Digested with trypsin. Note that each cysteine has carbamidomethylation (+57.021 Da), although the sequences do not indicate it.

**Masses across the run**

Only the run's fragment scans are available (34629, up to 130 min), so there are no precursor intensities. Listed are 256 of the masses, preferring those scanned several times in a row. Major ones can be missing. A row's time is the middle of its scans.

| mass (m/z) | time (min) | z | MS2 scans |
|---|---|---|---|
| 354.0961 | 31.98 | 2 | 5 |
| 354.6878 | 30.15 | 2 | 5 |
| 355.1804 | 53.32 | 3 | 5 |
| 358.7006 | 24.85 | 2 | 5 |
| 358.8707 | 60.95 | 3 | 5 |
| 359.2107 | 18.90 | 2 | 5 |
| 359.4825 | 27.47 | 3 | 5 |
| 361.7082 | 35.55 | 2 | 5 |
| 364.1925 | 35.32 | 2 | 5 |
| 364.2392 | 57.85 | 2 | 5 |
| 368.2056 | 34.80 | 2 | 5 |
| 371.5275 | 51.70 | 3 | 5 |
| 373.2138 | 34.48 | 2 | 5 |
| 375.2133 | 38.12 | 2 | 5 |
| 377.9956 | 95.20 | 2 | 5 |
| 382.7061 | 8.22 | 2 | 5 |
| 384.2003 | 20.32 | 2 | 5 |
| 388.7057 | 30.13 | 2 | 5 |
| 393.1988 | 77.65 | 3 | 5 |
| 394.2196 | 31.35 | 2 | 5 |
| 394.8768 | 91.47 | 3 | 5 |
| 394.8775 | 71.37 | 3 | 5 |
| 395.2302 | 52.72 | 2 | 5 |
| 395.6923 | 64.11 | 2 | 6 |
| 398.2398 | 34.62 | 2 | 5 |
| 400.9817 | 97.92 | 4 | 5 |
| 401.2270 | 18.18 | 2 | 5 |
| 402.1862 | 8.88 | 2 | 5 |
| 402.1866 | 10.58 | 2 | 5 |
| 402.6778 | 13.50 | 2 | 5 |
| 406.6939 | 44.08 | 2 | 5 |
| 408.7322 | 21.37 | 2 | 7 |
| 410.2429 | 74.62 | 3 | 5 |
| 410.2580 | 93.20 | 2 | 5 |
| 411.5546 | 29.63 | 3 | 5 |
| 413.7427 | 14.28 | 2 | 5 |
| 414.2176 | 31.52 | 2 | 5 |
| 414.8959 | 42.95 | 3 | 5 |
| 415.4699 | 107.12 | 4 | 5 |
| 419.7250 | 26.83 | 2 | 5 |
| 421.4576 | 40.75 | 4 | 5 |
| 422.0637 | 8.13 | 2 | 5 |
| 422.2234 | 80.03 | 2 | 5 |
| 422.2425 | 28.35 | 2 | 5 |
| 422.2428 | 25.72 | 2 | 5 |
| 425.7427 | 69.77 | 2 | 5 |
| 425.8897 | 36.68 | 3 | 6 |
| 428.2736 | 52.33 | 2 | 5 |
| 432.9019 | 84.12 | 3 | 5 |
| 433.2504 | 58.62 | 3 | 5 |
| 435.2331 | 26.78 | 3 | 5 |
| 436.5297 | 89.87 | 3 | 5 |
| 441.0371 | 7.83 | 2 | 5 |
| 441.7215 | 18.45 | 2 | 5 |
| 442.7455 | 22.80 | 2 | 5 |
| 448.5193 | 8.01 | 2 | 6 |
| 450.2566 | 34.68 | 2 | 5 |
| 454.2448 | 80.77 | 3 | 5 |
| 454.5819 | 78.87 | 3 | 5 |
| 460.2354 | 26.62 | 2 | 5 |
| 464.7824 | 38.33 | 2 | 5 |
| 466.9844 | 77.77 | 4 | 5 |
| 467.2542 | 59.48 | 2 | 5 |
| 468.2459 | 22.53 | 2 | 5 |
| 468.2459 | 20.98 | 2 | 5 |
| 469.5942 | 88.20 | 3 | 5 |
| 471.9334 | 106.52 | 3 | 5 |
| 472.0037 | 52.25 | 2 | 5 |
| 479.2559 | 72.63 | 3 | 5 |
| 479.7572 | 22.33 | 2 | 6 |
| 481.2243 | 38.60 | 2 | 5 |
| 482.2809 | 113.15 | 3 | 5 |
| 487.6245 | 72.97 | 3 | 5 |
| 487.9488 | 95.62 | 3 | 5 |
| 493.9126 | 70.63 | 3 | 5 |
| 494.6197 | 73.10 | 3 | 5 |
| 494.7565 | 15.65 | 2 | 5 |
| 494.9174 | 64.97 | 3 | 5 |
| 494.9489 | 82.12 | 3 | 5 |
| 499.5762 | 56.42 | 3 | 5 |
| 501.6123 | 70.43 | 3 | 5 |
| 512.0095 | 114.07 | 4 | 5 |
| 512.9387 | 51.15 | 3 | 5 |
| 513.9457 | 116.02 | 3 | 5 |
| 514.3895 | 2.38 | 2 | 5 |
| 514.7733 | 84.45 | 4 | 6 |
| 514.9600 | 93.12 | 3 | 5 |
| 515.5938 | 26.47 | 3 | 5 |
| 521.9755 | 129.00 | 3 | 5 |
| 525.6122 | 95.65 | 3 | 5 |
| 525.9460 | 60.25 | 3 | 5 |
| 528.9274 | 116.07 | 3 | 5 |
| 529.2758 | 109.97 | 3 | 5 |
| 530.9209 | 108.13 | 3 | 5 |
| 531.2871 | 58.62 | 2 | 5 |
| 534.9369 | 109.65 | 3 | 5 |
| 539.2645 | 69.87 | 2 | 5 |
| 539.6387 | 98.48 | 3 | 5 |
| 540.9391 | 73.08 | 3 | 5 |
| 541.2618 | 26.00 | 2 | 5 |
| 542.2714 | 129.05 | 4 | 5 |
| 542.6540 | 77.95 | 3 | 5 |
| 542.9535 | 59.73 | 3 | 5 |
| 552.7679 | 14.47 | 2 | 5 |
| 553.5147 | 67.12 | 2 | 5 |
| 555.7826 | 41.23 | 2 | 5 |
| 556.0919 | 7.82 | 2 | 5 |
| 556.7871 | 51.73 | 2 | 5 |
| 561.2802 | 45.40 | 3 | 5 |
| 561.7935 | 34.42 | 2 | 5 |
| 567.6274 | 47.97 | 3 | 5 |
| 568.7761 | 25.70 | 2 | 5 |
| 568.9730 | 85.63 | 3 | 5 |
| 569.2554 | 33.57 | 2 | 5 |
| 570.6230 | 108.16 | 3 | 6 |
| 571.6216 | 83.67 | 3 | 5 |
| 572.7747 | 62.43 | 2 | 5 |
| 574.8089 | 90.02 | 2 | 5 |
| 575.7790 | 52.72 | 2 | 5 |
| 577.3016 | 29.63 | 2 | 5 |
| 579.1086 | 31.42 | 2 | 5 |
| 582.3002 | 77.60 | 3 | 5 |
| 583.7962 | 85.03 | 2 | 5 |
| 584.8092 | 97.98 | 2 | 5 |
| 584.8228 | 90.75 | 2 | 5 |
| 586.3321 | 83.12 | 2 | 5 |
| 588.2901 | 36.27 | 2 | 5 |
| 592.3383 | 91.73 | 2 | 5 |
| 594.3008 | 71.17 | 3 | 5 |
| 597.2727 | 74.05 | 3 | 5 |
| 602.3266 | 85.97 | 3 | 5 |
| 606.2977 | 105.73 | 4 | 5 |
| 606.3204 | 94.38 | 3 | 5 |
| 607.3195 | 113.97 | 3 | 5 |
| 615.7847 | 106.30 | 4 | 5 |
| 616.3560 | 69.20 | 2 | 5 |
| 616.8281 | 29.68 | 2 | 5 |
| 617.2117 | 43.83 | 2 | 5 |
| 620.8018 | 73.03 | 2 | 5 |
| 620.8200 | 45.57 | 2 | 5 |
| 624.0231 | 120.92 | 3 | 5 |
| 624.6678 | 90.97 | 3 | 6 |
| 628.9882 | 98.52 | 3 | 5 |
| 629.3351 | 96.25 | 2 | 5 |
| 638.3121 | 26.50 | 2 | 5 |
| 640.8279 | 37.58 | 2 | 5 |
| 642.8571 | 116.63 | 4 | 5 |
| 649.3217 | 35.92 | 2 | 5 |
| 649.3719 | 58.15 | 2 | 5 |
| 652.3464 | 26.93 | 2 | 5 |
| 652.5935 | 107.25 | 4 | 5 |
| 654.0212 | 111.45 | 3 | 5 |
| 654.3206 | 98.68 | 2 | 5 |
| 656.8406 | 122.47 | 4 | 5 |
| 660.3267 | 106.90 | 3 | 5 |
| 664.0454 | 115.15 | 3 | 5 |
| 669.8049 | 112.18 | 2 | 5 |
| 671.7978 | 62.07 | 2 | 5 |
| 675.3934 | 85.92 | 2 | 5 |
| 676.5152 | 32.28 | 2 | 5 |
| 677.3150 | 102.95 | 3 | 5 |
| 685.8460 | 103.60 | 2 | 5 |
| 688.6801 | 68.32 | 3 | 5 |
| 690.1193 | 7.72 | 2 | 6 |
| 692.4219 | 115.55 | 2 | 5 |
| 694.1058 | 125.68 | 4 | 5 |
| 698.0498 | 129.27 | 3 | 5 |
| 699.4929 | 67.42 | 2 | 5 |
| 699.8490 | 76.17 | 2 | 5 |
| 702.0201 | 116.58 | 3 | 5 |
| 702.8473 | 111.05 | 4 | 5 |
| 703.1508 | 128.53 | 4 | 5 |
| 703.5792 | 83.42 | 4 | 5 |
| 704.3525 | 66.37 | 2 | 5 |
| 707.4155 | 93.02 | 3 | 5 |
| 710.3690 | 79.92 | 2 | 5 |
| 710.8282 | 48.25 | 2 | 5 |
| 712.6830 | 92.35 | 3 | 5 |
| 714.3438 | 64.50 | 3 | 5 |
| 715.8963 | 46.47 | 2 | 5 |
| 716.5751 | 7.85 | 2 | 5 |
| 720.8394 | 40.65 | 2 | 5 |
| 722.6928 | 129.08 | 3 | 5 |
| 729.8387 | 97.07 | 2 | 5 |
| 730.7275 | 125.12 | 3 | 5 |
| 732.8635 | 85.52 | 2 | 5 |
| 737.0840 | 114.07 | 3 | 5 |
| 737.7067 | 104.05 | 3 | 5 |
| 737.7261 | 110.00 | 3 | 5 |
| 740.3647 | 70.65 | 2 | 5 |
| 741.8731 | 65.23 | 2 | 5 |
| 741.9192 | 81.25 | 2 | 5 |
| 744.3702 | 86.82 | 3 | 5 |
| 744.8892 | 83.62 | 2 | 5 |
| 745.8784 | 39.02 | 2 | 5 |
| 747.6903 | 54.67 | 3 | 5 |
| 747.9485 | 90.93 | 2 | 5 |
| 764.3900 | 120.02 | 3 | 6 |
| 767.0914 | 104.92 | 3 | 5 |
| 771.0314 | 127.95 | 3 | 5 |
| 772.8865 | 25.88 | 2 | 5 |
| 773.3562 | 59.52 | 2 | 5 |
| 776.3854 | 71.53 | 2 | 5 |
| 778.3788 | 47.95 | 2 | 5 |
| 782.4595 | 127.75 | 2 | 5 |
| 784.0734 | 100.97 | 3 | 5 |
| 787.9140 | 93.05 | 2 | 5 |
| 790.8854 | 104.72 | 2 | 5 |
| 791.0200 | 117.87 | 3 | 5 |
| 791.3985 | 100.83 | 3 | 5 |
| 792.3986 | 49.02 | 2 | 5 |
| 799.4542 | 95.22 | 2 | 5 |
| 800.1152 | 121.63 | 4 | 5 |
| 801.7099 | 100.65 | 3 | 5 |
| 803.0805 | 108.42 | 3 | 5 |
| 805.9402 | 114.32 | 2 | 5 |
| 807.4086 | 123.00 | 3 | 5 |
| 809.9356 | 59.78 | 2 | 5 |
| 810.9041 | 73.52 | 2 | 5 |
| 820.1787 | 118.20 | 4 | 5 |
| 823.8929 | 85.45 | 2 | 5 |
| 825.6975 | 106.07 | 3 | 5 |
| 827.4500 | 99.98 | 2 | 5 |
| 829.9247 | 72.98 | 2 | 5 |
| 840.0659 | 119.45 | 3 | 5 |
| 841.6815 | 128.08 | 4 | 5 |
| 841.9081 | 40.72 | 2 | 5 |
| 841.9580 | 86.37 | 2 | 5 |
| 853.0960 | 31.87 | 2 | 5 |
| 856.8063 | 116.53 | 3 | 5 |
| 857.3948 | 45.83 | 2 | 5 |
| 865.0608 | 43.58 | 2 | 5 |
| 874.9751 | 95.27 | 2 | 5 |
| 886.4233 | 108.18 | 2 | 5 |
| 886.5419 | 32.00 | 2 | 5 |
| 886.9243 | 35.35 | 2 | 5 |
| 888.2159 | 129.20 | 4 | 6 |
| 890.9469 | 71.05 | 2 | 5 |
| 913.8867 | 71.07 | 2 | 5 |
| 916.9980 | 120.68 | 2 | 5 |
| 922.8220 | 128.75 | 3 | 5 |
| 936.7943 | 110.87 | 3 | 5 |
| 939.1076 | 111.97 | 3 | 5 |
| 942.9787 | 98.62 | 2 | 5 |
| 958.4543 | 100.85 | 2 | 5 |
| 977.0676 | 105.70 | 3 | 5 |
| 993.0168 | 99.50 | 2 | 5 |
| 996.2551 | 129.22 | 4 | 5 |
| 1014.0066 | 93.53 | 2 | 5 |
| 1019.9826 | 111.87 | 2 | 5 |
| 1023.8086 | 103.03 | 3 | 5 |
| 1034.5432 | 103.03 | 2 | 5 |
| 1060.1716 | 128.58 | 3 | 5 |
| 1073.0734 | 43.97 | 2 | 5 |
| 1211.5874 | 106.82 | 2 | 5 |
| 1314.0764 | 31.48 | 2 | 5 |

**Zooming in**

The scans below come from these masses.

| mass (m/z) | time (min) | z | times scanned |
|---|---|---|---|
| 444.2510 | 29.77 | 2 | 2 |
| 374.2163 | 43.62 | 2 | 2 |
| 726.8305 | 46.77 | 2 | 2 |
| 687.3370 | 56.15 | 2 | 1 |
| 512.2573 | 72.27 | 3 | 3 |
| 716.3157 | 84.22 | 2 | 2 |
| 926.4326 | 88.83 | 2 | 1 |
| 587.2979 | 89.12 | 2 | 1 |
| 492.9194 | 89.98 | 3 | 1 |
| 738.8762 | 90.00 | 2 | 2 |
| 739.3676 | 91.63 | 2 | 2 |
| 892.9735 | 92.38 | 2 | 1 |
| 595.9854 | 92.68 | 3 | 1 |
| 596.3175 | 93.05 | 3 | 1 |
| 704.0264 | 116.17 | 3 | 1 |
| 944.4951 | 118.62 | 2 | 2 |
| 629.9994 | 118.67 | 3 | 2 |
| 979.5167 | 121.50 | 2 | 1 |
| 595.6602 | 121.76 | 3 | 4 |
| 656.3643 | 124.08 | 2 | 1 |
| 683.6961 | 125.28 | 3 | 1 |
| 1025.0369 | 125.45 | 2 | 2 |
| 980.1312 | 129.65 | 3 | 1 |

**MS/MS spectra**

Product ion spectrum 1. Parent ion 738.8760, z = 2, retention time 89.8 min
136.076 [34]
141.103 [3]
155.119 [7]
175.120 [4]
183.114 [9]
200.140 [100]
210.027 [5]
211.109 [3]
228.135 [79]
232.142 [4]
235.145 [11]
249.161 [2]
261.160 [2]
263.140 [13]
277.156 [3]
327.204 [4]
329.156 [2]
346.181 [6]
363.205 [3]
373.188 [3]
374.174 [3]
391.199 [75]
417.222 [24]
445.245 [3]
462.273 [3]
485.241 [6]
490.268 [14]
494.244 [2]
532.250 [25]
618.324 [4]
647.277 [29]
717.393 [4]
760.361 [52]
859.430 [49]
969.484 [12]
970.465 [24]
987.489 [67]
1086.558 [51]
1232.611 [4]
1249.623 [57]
Candidate sequences:
1. NIYVQVIDDANGR, confident, 99%
Marked peaks:
175.120,y1
232.142,y2
346.181,y3
417.222,y4
532.250,y5
647.277,y6
760.361,y7
859.430,y8
987.489,y9
494.244,y9++
1086.558,y10
1249.623,y11
228.135,b2
391.199,b3
490.268,b4
618.324,b5
717.393,b6
329.156,y3-NH3
969.484,y9-H2O
970.465,y9-NH3
485.241,y9-H2O++
211.109,b2-NH3
373.188,b3-H2O
374.174,b3-NH3
200.140,a2
363.205,a3
462.273,a4
235.145,internal YV-CO
249.161,internal IY-CO
263.140,internal YV
277.156,internal IY
327.204,internal VQV
136.076,imm(Y)

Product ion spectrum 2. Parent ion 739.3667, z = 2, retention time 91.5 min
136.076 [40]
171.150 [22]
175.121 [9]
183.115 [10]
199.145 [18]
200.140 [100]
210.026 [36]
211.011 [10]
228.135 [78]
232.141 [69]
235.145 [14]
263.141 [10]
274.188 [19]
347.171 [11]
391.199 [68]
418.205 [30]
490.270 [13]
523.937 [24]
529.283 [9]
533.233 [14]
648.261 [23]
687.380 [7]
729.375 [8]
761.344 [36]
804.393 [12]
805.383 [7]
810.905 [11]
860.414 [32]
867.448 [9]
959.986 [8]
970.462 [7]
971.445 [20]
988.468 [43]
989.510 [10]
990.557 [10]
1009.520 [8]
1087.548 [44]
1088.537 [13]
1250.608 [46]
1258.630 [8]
Against scan 1, the neutral mass is about 0.98 Da heavier. Shared peaks include scan 1's b2, b3, b4, y1 and y2. Shifted by that mass: scan 1's y3 to 347.171, y4 to 418.205, y5 to 533.233, y6 to 648.261, y7 to 761.344.
Candidate sequences:
1. NIYVQVIDDAN[+0.9840]GR, confident, 99%
Marked peaks:
175.121,y1
232.141,y2
347.171,y3
418.205,y4
533.233,y5
648.261,y6
761.344,y7
860.414,y8
988.468,y9
1087.548,y10
1250.608,y11
228.135,b2
391.199,b3
490.270,b4
970.462,y9-H2O
971.445,y9-NH3
200.140,a2
235.145,internal YV-CO
263.141,internal YV
136.076,imm(Y)

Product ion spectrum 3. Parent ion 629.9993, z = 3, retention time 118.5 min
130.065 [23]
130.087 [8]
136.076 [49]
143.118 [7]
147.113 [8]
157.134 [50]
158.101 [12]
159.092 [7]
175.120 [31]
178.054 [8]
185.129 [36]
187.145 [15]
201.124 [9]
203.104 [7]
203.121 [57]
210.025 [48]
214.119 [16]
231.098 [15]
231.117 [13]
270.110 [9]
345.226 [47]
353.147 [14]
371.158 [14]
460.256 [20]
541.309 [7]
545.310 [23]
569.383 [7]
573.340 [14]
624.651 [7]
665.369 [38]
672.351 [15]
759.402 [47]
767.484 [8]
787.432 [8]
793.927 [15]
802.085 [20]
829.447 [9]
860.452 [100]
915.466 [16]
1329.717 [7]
Candidate sequences:
1. AIVNFPGDTITEGLDGLR, confident, 99%
Marked peaks:
175.120,y1
345.226,y3
460.256,y4
573.340,y5
759.402,y7
860.452,y8
672.351,y13++
185.129,b2
545.310,b5
915.466,b9
157.134,a2
203.104,internal TE-CO
214.119,internal VN
231.098,internal TE
270.110,internal PGD
371.158,internal PGDT

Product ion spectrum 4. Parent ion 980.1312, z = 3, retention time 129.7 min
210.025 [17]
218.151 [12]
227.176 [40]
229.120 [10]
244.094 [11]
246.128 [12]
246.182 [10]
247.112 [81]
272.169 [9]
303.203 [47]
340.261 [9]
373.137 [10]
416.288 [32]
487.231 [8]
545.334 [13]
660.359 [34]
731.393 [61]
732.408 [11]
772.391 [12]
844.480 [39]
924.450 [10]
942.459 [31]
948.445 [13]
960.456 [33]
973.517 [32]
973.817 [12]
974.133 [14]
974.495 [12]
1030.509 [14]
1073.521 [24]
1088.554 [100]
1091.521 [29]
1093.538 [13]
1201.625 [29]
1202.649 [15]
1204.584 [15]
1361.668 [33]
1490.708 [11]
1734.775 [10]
Candidate sequences:
1. ILIADMDSTMIDQECIDELADEIGVK via the M+1 peak, fairly confident, 95%
Marked peaks:
246.182,y2
303.203,y3
416.288,y4
545.334,y5
660.359,y6
731.393,y7
844.480,y8
973.517,y9
1088.554,y10
1201.625,y11
1361.668,y12
1490.708,y13
227.176,b2
340.261,b3
772.391,b7
1091.521,b10
1204.584,b11
942.459,b9-H2O
1073.521,b10-H2O
974.133,precursor-NH3+++
229.120,internal ID
244.094,internal DQ
373.137,internal DQE

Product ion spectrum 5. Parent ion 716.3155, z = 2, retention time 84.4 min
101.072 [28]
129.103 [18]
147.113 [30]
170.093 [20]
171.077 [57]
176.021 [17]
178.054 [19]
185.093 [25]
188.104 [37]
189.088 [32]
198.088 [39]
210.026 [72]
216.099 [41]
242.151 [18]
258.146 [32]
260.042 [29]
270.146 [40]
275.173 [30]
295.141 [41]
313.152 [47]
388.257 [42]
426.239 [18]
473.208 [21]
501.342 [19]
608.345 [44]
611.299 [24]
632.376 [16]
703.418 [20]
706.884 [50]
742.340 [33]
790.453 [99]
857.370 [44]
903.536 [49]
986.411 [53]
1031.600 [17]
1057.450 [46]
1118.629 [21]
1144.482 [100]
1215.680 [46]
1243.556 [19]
Candidate sequences:
1. STVSAEDMSFAMR, confident, 99%
Marked peaks:
611.299,y5
742.340,y6
857.370,y7
986.411,y8
1057.450,y9
1144.482,y10
1243.556,y11
189.088,b2
171.077,b2-H2O
270.146,b3-H2O
258.146,internal VSA
Further peaks fit a co-eluting peptide: QSPSQISAMILQK, 2+, precursor 715.89. Ions: y1 147.113, b2 216.099, y2 275.173, b3 313.152, y3 388.257, y4 501.342, y6 703.418, y7 790.453, y8 903.536, y9 1031.600, y10 1118.629, y11 1215.680

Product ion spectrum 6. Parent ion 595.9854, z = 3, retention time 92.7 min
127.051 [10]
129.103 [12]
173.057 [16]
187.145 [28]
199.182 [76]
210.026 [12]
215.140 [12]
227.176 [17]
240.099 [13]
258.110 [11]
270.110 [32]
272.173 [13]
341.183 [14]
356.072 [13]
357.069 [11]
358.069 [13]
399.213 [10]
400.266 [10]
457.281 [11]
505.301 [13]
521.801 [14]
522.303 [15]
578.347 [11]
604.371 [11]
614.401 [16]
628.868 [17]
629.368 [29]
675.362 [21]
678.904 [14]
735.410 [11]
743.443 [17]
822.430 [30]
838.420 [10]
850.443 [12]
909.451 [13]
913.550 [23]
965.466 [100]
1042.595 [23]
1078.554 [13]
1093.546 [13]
Candidate sequences:
1. GDEQVTIEGLETIKPR via the M+1 peak, confident, 99%
Marked peaks:
272.173,y2
400.266,y3
614.401,y5
743.443,y6
913.550,y8
457.281,y8++
1042.595,y9
521.801,y9++
578.347,y10++
628.868,y11++
173.057,b2
522.303,y9++ M+1
629.368,y11++ M+1

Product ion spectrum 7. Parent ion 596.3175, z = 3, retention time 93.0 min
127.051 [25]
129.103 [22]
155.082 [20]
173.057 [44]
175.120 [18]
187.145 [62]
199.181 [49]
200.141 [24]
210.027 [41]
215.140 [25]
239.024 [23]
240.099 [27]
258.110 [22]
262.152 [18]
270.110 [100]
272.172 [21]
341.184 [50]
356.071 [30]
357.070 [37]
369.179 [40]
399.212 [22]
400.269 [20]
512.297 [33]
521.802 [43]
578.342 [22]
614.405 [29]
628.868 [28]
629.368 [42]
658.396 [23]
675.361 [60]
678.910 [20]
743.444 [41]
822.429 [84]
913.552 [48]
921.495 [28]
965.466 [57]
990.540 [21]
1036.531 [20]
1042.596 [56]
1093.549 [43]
Candidate sequences:
1. GDEQVTIEGLETIKPR via the M+2 peak, fairly confident, 95%
Marked peaks:
175.120,y1
272.172,y2
400.269,y3
614.405,y5
743.444,y6
913.552,y8
1042.596,y9
521.802,y9++
578.342,y10++
628.868,y11++
173.057,b2
629.368,y11++ M+1

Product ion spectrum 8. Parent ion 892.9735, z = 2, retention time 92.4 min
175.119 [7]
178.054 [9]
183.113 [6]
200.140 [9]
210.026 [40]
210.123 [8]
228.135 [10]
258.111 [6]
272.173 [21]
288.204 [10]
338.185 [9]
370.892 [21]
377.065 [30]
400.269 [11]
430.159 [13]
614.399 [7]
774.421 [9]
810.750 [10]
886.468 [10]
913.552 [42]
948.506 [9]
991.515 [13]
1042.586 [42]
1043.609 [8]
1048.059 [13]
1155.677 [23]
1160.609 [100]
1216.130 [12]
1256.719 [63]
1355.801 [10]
Candidate sequences:
1. GDEQVTIEGLETIKPR, confident, 99%
Marked peaks:
175.119,y1
272.173,y2
400.269,y3
614.399,y5
913.552,y8
1042.586,y9
1155.677,y10
1256.719,y11
1355.801,y12
430.159,b4
200.140,internal QV-CO
228.135,internal QV
258.111,internal EQ

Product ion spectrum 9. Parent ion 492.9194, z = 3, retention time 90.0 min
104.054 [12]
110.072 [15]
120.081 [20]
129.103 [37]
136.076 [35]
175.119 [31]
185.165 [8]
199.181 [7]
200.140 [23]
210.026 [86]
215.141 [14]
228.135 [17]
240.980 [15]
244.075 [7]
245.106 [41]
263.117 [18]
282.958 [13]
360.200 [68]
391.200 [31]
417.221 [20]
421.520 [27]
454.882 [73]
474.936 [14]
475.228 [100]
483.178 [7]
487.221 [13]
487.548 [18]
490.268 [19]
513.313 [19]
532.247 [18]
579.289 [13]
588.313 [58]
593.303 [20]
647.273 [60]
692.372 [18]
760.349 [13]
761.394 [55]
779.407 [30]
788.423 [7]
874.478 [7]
Same neutral mass as scan 1, in a different charge state and at about the same time. Recurring here: scan 1's b2, b3, b4, y1, y4, y5, y6 and y7.
Candidate sequences:
1. NIYVQVIDDANGR, confident, 99%
Marked peaks:
175.119,y1
417.221,y4
532.247,y5
647.273,y6
760.349,y7
228.135,b2
391.200,b3
490.268,b4
200.140,a2
136.076,imm(Y)

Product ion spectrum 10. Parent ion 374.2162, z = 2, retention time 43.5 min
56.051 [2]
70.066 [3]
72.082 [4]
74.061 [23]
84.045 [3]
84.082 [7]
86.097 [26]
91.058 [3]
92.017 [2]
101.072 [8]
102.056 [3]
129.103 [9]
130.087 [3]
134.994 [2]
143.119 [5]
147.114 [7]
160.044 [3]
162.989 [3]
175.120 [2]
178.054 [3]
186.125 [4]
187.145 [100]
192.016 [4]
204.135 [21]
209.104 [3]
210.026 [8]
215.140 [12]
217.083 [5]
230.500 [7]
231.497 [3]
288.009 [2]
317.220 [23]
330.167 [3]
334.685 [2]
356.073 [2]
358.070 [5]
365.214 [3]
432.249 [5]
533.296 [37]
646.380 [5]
Candidate sequences:
1. TLTDLGK, confident, 99%
Marked peaks:
147.114,y1
204.135,y2
317.220,y3
432.249,y4
533.296,y5
646.380,y6
215.140,b2
129.103,y1-H2O
130.087,y1-NH3
186.125,y2-H2O
74.061,a1
187.145,a2
365.214,precursor-H2O++
217.083,internal TD
330.167,internal LTD
84.082,imm(K-NH3)
86.097,imm(L/I)

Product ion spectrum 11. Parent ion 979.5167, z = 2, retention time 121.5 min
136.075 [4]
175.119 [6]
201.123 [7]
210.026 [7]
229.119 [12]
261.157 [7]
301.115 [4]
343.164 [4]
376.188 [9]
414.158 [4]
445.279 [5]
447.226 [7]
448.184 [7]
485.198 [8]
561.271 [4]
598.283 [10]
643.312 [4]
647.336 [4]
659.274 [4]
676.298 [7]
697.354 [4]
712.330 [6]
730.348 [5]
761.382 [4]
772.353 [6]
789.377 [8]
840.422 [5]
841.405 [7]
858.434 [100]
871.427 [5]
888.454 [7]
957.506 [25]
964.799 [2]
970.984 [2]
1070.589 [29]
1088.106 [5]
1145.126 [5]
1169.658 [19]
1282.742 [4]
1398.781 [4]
Candidate sequences:
1. DLFANDLVLVPNSDAINK, confident, 99%
Marked peaks:
261.157,y2
445.279,y4
647.336,y6
761.382,y7
858.434,y8
957.506,y9
1070.589,y10
1169.658,y11
1282.742,y12
229.119,b2
376.188,b3
447.226,b4
561.271,b5
676.298,b6
789.377,b7
888.454,b8
840.422,y8-H2O
841.405,y8-NH3
659.274,b6-NH3
772.353,b7-NH3
871.427,b8-NH3
201.123,a2
301.115,internal AND
343.164,internal NDL
448.184,internal FAND
485.198,internal PNSDA
598.283,internal PNSDAI

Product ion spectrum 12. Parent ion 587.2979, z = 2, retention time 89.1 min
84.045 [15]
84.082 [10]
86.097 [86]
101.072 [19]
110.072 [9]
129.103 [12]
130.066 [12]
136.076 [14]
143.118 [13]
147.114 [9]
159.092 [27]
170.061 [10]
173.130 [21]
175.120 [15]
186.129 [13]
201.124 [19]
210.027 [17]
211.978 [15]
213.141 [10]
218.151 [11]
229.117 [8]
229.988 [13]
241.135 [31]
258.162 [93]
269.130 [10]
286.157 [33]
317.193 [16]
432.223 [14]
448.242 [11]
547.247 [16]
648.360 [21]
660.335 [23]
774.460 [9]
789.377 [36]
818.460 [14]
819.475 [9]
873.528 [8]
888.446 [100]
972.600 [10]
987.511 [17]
Candidate sequences:
1. WVVEIDDAAR, confident, 99%
Marked peaks:
175.120,y1
317.193,y3
432.223,y4
547.247,y5
660.335,y6
789.377,y7
888.446,y8
987.511,y9
286.157,b2
258.162,a2
201.124,internal VE-CO
229.117,internal VE
84.045,imm(E-H2O)
86.097,imm(L/I)
159.092,imm(W)

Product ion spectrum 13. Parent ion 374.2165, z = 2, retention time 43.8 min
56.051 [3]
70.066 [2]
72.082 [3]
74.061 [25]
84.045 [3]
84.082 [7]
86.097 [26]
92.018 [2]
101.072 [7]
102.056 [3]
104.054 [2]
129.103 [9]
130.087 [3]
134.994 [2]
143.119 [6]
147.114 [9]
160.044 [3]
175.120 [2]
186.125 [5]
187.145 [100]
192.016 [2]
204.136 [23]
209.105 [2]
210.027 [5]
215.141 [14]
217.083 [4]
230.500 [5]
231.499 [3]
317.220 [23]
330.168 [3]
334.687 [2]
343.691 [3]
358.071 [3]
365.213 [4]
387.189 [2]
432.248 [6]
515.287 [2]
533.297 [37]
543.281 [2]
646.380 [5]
Same precursor as scan 10 and at about the same time. Shared peaks include that scan's b2, y1, y2, y3, y4, y5 and y6.
Candidate sequences:
1. TLTDLGK, confident, 99%
Marked peaks:
147.114,y1
204.136,y2
317.220,y3
432.248,y4
533.297,y5
646.380,y6
215.141,b2
129.103,y1-H2O
130.087,y1-NH3
186.125,y2-H2O
515.287,y5-H2O
74.061,a1
187.145,a2
365.213,precursor-H2O++
217.083,internal TD
330.168,internal LTD
387.189,internal TDLG
84.082,imm(K-NH3)
86.097,imm(L/I)

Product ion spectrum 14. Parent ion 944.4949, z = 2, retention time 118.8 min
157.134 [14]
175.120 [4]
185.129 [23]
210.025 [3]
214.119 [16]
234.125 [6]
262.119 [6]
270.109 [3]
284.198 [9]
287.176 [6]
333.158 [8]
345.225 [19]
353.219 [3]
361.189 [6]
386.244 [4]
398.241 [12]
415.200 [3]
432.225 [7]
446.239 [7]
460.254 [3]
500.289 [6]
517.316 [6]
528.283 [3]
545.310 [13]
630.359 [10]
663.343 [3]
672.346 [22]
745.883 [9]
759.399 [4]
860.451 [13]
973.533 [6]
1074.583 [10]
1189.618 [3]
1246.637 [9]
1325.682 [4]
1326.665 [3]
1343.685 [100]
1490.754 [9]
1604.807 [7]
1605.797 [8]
The same neutral mass as scan 3, in a different charge state and at about the same time. The peaks in common include scan 3's b2, b5, y1, y3, y4, y7, y8 and y13++.
Candidate sequences:
1. AIVNFPGDTITEGLDGLR, confident, 99%
Marked peaks:
175.120,y1
345.225,y3
460.254,y4
630.359,y6
759.399,y7
860.451,y8
973.533,y9
1074.583,y10
1189.618,y11
1246.637,y12
1343.685,y13
672.346,y13++
1490.754,y14
745.883,y14++
1604.807,y15
185.129,b2
284.198,b3
398.241,b4
545.310,b5
1325.682,y13-H2O
1326.665,y13-NH3
663.343,y13-H2O++
528.283,b5-NH3
157.134,a2
517.316,a5
214.119,internal VN
234.125,internal NF-CO
262.119,internal NF
270.109,internal PGD
361.189,internal VNF
1605.797,y15 M+1

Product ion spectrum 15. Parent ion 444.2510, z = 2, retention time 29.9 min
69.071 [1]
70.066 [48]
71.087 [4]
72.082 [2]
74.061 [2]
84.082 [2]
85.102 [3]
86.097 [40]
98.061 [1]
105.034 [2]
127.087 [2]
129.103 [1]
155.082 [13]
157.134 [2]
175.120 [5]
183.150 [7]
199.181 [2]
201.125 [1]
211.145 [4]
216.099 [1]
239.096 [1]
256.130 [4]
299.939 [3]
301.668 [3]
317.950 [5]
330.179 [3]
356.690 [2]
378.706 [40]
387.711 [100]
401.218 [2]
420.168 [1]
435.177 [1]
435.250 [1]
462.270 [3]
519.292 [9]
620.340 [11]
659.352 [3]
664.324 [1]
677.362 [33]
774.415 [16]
Candidate sequences:
1. IPGTGSTVR, confident, 99%
Marked peaks:
175.120,y1
462.270,y4
519.292,y5
620.340,y6
677.362,y7
774.415,y8
387.711,y8++
211.145,b2
301.668,y6-H2O++
659.352,y7-H2O
330.179,y7-H2O++
378.706,y8-H2O++
183.150,a2
435.250,precursor-H2O++
127.087,internal PG-CO
155.082,internal PG
201.125,internal TV
216.099,internal GTG
256.130,internal PGT
70.066,imm(P)
72.082,imm(V)
74.061,imm(T)
86.097,imm(L/I)

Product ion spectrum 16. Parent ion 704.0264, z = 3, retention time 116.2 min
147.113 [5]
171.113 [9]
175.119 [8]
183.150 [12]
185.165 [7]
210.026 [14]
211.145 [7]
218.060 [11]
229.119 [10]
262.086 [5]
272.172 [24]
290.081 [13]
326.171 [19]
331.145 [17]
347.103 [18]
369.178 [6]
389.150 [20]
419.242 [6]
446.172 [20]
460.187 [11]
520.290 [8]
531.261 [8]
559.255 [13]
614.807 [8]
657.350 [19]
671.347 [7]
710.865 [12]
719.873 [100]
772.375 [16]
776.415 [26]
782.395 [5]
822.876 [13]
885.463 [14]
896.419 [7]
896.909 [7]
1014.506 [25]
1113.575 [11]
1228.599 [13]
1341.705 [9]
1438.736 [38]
Candidate sequences:
1. IGCEVIPLDIELDHSFPR, confident, 99%
Marked peaks:
175.119,y1
272.172,y2
419.242,y3
1113.575,y9
1228.599,y10
614.807,y10++
671.347,y11++
1438.736,y12
719.873,y12++
776.415,y13++
171.113,b2
331.145,b3
460.187,b4
559.255,b5
710.865,y12-H2O++
531.261,a5
183.150,internal IP-CO
211.145,internal IP
218.060,internal GC
229.119,internal EV
262.086,internal CE-CO
290.081,internal CE
326.171,internal PLD
347.103,internal GCE
389.150,internal CEV
446.172,internal GCEV

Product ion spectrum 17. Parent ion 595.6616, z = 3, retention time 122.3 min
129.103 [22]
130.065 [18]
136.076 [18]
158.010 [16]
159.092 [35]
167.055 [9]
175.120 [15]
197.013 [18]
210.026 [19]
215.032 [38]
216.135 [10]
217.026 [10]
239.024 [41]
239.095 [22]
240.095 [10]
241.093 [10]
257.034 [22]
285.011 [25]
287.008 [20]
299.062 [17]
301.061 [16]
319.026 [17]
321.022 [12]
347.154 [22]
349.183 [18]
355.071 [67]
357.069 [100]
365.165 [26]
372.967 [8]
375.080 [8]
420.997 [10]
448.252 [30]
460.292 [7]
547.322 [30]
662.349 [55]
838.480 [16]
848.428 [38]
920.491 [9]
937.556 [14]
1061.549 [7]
Candidate sequences:
1. SKLPNLANVWDVVSSR, confident, 99%
Marked peaks:
175.120,y1
349.183,y3
448.252,y4
547.322,y5
662.349,y6
848.428,y7
1061.549,y9
216.135,b2
838.480,b8
937.556,b9
159.092,imm(W)

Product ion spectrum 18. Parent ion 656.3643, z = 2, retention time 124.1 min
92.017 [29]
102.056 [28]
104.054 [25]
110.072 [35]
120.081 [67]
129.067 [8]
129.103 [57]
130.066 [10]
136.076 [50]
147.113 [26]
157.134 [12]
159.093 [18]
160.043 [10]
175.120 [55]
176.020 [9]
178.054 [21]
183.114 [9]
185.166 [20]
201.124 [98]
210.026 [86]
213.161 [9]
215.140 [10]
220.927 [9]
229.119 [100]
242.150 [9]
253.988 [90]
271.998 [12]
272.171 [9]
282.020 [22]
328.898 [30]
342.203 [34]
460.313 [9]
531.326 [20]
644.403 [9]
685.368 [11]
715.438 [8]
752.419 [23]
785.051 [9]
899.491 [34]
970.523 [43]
Candidate sequences:
1. DLLAFYETVIK, confident, 99%
Marked peaks:
147.113,y1
460.313,y4
752.419,y6
899.491,y7
970.523,y8
229.119,b2
342.203,b3
129.103,y1-H2O
201.124,a2
185.166,internal VI-CO
213.161,internal VI
102.056,imm(E)
120.081,imm(F)
136.076,imm(Y)

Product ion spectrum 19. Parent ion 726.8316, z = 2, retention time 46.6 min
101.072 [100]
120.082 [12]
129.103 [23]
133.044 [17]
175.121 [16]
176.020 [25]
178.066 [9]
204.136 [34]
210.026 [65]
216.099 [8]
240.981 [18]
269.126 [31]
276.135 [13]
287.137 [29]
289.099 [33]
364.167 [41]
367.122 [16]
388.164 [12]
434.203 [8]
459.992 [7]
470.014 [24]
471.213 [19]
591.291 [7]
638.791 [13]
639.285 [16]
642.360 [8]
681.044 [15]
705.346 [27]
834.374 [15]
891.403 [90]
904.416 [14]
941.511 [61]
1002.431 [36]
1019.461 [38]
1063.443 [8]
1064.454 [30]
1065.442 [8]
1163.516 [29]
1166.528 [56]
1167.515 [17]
Candidate sequences:
1. ASQFQGENNLCGK, confident, 99%
Marked peaks:
204.136,y2
364.167,y3
591.291,y5
705.346,y6
834.374,y7
891.403,y8
1019.461,y9
1166.528,y10
287.137,b3
434.203,b4
129.103,y1-H2O
1002.431,y9-NH3
638.791,y11-H2O++
639.285,y11-NH3++
269.126,b3-H2O
216.099,internal SQ
276.135,internal QF
388.164,internal NLC
101.072,imm(Q)
120.082,imm(F)
133.044,imm(C(cam))

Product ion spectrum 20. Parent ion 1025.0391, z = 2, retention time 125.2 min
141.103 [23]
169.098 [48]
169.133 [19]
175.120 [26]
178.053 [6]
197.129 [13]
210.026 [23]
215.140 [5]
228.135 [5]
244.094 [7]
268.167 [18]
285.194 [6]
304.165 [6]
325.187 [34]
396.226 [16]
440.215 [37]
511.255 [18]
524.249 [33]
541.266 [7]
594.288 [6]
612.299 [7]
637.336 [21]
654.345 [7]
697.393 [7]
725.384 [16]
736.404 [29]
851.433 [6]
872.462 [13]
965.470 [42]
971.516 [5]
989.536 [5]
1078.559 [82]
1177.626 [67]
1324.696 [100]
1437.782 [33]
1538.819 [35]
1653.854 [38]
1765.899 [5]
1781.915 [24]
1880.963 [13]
Candidate sequences:
1. APVQDTLFVLNDVLGYER, confident, 99%
Marked peaks:
175.120,y1
304.165,y2
524.249,y4
637.336,y5
736.404,y6
851.433,y7
965.470,y8
1078.559,y9
1177.626,y10
1324.696,y11
1437.782,y12
1538.819,y13
1653.854,y14
1781.915,y15
1880.963,y16
989.536,y17++
169.098,b2
268.167,b3
396.226,b4
511.255,b5
612.299,b6
725.384,b7
872.462,b8
971.516,b9
654.345,y11-NH3++
594.288,b6-H2O
141.103,a2
697.393,a7
169.133,internal PV-CO
197.129,internal PV
215.140,internal TL
228.135,internal VQ
244.094,internal QD
325.187,internal PVQ
440.215,internal PVQD
541.266,internal PVQDT

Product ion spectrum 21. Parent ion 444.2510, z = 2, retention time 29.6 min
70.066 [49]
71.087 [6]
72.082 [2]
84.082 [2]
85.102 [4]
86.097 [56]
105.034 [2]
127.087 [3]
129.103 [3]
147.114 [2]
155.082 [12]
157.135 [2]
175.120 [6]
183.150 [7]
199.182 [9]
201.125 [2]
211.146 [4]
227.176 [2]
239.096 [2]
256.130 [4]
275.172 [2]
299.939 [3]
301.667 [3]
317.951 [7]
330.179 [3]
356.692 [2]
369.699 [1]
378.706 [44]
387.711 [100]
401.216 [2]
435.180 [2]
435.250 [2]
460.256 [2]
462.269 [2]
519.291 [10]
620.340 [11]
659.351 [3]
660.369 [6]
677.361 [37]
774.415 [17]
The same precursor as scan 15 and at about the same time. The peaks in common include that scan's b2, y1, y4, y5, y6, y7, y8 and y8++.
Candidate sequences:
1. IPGTGSTVR, confident, 99%
Marked peaks:
175.120,y1
462.269,y4
519.291,y5
620.340,y6
677.361,y7
774.415,y8
387.711,y8++
211.146,b2
301.667,y6-H2O++
659.351,y7-H2O
330.179,y7-H2O++
378.706,y8-H2O++
183.150,a2
435.250,precursor-H2O++
127.087,internal PG-CO
155.082,internal PG
201.125,internal TV
256.130,internal PGT
70.066,imm(P)
72.082,imm(V)
86.097,imm(L/I)

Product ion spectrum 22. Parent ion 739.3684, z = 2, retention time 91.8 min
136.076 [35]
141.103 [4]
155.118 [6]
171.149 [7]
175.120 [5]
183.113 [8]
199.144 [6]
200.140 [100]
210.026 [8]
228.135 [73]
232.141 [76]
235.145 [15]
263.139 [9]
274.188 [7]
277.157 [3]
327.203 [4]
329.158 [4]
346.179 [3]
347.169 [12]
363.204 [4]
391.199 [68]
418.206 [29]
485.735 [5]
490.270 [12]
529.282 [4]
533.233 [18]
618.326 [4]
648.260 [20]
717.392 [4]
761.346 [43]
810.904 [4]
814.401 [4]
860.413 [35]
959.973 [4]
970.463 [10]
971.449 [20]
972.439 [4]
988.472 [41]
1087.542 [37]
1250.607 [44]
The same precursor as scan 2 and at about the same time. Shared peaks include that scan's y4, y5, y6, y7, y8, y9, y10 and y11.
Candidate sequences:
1. NIYVQVIDDAN[+0.9840]GR, confident, 99%
Marked peaks:
175.120,y1
232.141,y2
347.169,y3
418.206,y4
533.233,y5
648.260,y6
761.346,y7
860.413,y8
988.472,y9
1087.542,y10
1250.607,y11
228.135,b2
391.199,b3
490.270,b4
618.326,b5
717.392,b6
329.158,y3-H2O
970.463,y9-H2O
971.449,y9-NH3
485.735,y9-H2O++
200.140,a2
363.204,a3
235.145,internal YV-CO
263.139,internal YV
277.157,internal IY
327.203,internal VQV
136.076,imm(Y)

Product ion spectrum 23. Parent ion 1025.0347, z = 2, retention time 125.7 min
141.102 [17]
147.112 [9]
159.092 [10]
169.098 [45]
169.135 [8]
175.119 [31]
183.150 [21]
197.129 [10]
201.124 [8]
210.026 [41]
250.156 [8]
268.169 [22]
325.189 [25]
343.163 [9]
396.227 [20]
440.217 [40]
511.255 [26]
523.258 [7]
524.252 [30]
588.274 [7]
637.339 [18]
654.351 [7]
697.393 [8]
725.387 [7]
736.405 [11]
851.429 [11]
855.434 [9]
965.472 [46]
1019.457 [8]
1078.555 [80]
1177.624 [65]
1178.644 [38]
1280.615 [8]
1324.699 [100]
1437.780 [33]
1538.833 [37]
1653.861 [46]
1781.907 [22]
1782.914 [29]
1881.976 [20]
The same precursor as scan 20 and at about the same time. Recurring here: scan 20's y8, y9, y10, y11, y12, y13, y14 and y15.
Candidate sequences:
1. APVQDTLFVLNDVLGYER, confident, 99%
Marked peaks:
175.119,y1
524.252,y4
637.339,y5
736.405,y6
851.429,y7
965.472,y8
1078.555,y9
1177.624,y10
1324.699,y11
1437.780,y12
1538.833,y13
1653.861,y14
1781.907,y15
169.098,b2
268.169,b3
396.227,b4
511.255,b5
725.387,b7
654.351,y11-NH3++
250.156,b3-H2O
855.434,b8-NH3
141.102,a2
697.393,a7
169.135,internal PV-CO
197.129,internal PV
325.189,internal PVQ
343.163,internal VQD
440.217,internal PVQD
1782.914,y15 M+1

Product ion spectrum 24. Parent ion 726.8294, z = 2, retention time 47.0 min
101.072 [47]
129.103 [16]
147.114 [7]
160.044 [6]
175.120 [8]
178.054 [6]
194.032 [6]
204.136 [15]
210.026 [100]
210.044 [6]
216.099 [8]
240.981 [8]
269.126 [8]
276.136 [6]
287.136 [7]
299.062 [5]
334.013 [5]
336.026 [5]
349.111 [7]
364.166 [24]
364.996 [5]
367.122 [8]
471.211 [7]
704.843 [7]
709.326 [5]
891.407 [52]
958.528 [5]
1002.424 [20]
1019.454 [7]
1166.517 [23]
The same precursor as scan 19 and at about the same time. The peaks in common include that scan's b3, y2, y3, y8, y9 and y10.
Candidate sequences:
1. ASQFQGENNLCGK, confident, 99%
Marked peaks:
147.114,y1
204.136,y2
364.166,y3
891.407,y8
1019.454,y9
1166.517,y10
287.136,b3
129.103,y1-H2O
1002.424,y9-NH3
269.126,b3-H2O
101.072,imm(Q)

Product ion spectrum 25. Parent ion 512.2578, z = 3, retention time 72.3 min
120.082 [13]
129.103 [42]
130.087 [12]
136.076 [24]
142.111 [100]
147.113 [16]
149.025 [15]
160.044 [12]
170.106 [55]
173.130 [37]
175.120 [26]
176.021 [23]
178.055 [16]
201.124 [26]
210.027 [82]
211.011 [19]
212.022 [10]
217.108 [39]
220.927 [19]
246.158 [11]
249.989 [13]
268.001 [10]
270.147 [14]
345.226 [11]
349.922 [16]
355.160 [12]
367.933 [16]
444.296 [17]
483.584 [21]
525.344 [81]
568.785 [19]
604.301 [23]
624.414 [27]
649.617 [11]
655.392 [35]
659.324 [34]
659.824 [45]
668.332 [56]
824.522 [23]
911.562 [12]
Candidate sequences: unidentified

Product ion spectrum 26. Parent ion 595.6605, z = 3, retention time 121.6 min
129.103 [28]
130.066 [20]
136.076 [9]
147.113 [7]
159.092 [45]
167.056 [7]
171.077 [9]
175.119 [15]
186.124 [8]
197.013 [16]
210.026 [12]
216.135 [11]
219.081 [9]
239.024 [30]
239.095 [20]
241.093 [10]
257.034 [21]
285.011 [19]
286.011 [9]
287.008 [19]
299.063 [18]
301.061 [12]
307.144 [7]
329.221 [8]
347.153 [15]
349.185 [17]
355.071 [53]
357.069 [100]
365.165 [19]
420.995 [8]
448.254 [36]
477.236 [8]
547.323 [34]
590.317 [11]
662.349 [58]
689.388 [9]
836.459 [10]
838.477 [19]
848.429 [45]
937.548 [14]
The same precursor as scan 17. The peaks in common include that scan's b8, b9, y1, y3, y4, y5, y6 and y7.
Candidate sequences:
1. SKLPNLANVWDVVSSR, confident, 99%
Marked peaks:
175.119,y1
349.185,y3
448.254,y4
547.323,y5
662.349,y6
848.429,y7
216.135,b2
329.221,b3
838.477,b8
937.548,b9
159.092,imm(W)

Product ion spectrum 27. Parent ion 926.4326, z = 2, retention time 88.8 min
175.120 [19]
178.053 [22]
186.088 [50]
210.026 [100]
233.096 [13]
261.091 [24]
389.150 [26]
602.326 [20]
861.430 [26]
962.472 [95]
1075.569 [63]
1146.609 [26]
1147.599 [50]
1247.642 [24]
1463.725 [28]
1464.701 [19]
Candidate sequences:
1. MEQTDTALTQMGQLER, confident, 99%
Marked peaks:
175.120,y1
602.326,y5
861.430,y7
962.472,y8
1075.569,y9
1146.609,y10
1247.642,y11
1463.725,y13
261.091,b2
389.150,b3
233.096,a2
186.088,internal GQ

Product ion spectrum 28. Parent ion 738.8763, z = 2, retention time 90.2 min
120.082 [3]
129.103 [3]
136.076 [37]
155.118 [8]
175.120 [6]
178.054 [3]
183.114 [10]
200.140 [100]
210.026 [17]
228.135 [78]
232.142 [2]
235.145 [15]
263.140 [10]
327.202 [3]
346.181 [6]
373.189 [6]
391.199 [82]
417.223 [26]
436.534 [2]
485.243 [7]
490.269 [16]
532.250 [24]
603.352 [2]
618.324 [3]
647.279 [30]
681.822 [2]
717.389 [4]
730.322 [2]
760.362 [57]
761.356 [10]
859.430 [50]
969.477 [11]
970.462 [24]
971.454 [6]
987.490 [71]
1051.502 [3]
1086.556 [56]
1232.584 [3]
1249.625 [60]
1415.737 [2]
Same precursor as scan 1 and at about the same time. Recurring here: that scan's y4, y5, y6, y7, y8, y9, y10 and y11.
Candidate sequences:
1. NIYVQVIDDANGR, confident, 99%
Marked peaks:
175.120,y1
232.142,y2
346.181,y3
417.223,y4
532.250,y5
647.279,y6
760.362,y7
859.430,y8
987.490,y9
1086.556,y10
1249.625,y11
228.135,b2
391.199,b3
490.269,b4
618.324,b5
717.389,b6
969.477,y9-H2O
970.462,y9-NH3
485.243,y9-H2O++
1232.584,y11-NH3
373.189,b3-H2O
200.140,a2
235.145,internal YV-CO
263.140,internal YV
327.202,internal VQV
136.076,imm(Y)

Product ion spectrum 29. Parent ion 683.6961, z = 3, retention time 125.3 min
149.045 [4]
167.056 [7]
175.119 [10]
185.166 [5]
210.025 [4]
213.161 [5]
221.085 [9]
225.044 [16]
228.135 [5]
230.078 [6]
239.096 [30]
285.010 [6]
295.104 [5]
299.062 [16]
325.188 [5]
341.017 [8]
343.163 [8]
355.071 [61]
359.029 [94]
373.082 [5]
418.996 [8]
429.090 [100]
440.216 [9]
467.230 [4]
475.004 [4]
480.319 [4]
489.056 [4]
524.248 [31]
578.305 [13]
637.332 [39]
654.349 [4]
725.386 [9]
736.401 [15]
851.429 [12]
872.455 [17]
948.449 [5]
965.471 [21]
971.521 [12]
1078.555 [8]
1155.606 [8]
Same neutral mass as scan 20, in a different charge state and at about the same time. Recurring here: scan 20's b9, y1, y4, y5, y6, y7, y8 and y9.
Candidate sequences:
1. APVQDTLFVLNDVLGYER, confident, 99%
Marked peaks:
175.119,y1
467.230,y3
524.248,y4
637.332,y5
736.401,y6
851.429,y7
965.471,y8
1078.555,y9
725.386,b7
872.455,b8
971.521,b9
948.449,y8-NH3
325.188,internal PVQ
343.163,internal VQD
440.216,internal PVQD
654.349,internal PVQDTL

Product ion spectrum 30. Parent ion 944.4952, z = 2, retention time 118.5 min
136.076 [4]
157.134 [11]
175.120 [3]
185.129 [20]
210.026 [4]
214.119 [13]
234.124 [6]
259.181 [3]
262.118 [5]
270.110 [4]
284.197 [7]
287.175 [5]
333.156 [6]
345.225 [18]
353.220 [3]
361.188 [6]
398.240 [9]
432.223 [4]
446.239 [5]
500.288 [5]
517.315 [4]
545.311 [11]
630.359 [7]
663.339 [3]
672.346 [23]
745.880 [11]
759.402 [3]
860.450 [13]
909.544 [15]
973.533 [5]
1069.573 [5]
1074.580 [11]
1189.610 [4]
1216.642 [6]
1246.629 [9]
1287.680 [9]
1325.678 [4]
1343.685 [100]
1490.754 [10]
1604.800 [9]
The same neutral mass as scan 3, in a different charge state and at about the same time. Recurring here: scan 3's b2, b5, y1, y3, y7, y8 and y13++.
Candidate sequences:
1. AIVNFPGDTITEGLDGLR, confident, 99%
Marked peaks:
175.120,y1
345.225,y3
630.359,y6
759.402,y7
860.450,y8
973.533,y9
1074.580,y10
1189.610,y11
1246.629,y12
1343.685,y13
672.346,y13++
1490.754,y14
745.880,y14++
1604.800,y15
185.129,b2
284.197,b3
398.240,b4
545.311,b5
1325.678,y13-H2O
663.339,y13-H2O++
157.134,a2
517.315,a5
214.119,internal VN
234.124,internal NF-CO
262.118,internal NF
270.110,internal PGD
361.188,internal VNF
Further peaks fit a co-eluting peptide: NMGDALAFCPPLIINDK, 2+, precursor 944.97. Ions: y8 909.544, y9 1069.573, y10 1216.642, y11 1287.680

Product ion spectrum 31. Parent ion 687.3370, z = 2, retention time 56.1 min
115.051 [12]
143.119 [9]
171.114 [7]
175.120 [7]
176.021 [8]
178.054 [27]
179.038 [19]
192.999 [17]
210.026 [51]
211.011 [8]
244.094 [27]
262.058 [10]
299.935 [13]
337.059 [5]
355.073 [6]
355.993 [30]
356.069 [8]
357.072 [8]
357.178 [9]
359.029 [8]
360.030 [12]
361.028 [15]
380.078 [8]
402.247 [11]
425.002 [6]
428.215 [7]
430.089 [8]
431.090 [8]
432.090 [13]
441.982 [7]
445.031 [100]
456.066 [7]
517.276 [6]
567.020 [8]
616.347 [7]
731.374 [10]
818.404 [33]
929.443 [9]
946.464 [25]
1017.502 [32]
Candidate sequences:
1. GGELAQSDVDGAVR, confident, 99%
Marked peaks:
175.120,y1
402.247,y4
517.276,y5
616.347,y6
731.374,y7
818.404,y8
946.464,y9
1017.502,y10
115.051,b2
244.094,b3
357.178,b4
428.215,b5
929.443,y9-NH3

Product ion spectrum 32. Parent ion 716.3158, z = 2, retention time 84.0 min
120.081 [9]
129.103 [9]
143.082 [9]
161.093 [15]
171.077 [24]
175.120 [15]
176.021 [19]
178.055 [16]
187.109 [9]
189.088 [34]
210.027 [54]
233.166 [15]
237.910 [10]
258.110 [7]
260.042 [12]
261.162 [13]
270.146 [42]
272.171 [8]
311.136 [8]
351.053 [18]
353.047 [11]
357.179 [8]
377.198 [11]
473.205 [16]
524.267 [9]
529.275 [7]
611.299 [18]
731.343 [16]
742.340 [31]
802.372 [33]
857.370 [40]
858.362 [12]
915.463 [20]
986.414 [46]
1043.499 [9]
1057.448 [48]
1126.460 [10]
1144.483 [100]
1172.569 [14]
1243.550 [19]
Same precursor as scan 5 and at about the same time. The peaks in common include that scan's b2, y5, y6, y7, y8, y9, y10 and y11.
Candidate sequences:
1. STVSAEDMSFAMR, confident, 99%
Marked peaks:
175.120,y1
377.198,y3
524.267,y4
611.299,y5
742.340,y6
857.370,y7
986.414,y8
1057.448,y9
1144.483,y10
1243.550,y11
189.088,b2
171.077,b2-H2O
270.146,b3-H2O
357.179,b4-H2O
161.093,a2
187.109,internal VS
120.081,imm(F)

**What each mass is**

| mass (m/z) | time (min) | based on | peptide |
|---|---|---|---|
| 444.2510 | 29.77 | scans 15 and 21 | IPGTGSTVR |
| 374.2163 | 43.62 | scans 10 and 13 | TLTDLGK |
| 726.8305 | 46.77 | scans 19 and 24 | ASQFQGENNLCGK |
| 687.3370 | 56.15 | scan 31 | GGELAQSDVDGAVR |
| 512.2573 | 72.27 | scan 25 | unknown |
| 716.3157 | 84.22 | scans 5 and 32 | STVSAEDMSFAMR |
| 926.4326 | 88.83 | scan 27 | MEQTDTALTQMGQLER |
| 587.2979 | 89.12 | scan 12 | WVVEIDDAAR |
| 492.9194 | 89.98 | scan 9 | NIYVQVIDDANGR |
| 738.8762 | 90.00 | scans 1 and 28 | NIYVQVIDDANGR |
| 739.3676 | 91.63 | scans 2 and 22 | NIYVQVIDDAN[+0.9840]GR |
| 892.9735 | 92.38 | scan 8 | GDEQVTIEGLETIKPR |
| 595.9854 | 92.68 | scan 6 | GDEQVTIEGLETIKPR via the M+1 peak |
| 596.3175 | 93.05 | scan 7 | GDEQVTIEGLETIKPR via the M+2 peak |
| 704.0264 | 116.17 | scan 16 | IGCEVIPLDIELDHSFPR |
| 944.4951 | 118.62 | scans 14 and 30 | AIVNFPGDTITEGLDGLR |
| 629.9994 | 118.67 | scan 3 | AIVNFPGDTITEGLDGLR |
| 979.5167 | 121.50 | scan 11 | DLFANDLVLVPNSDAINK |
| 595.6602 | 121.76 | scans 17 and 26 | SKLPNLANVWDVVSSR |
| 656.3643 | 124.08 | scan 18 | DLLAFYETVIK |
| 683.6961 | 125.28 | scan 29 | APVQDTLFVLNDVLGYER |
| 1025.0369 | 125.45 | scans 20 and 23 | APVQDTLFVLNDVLGYER |
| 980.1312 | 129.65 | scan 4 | ILIADMDSTMIDQECIDELADEIGVK via the M+1 peak |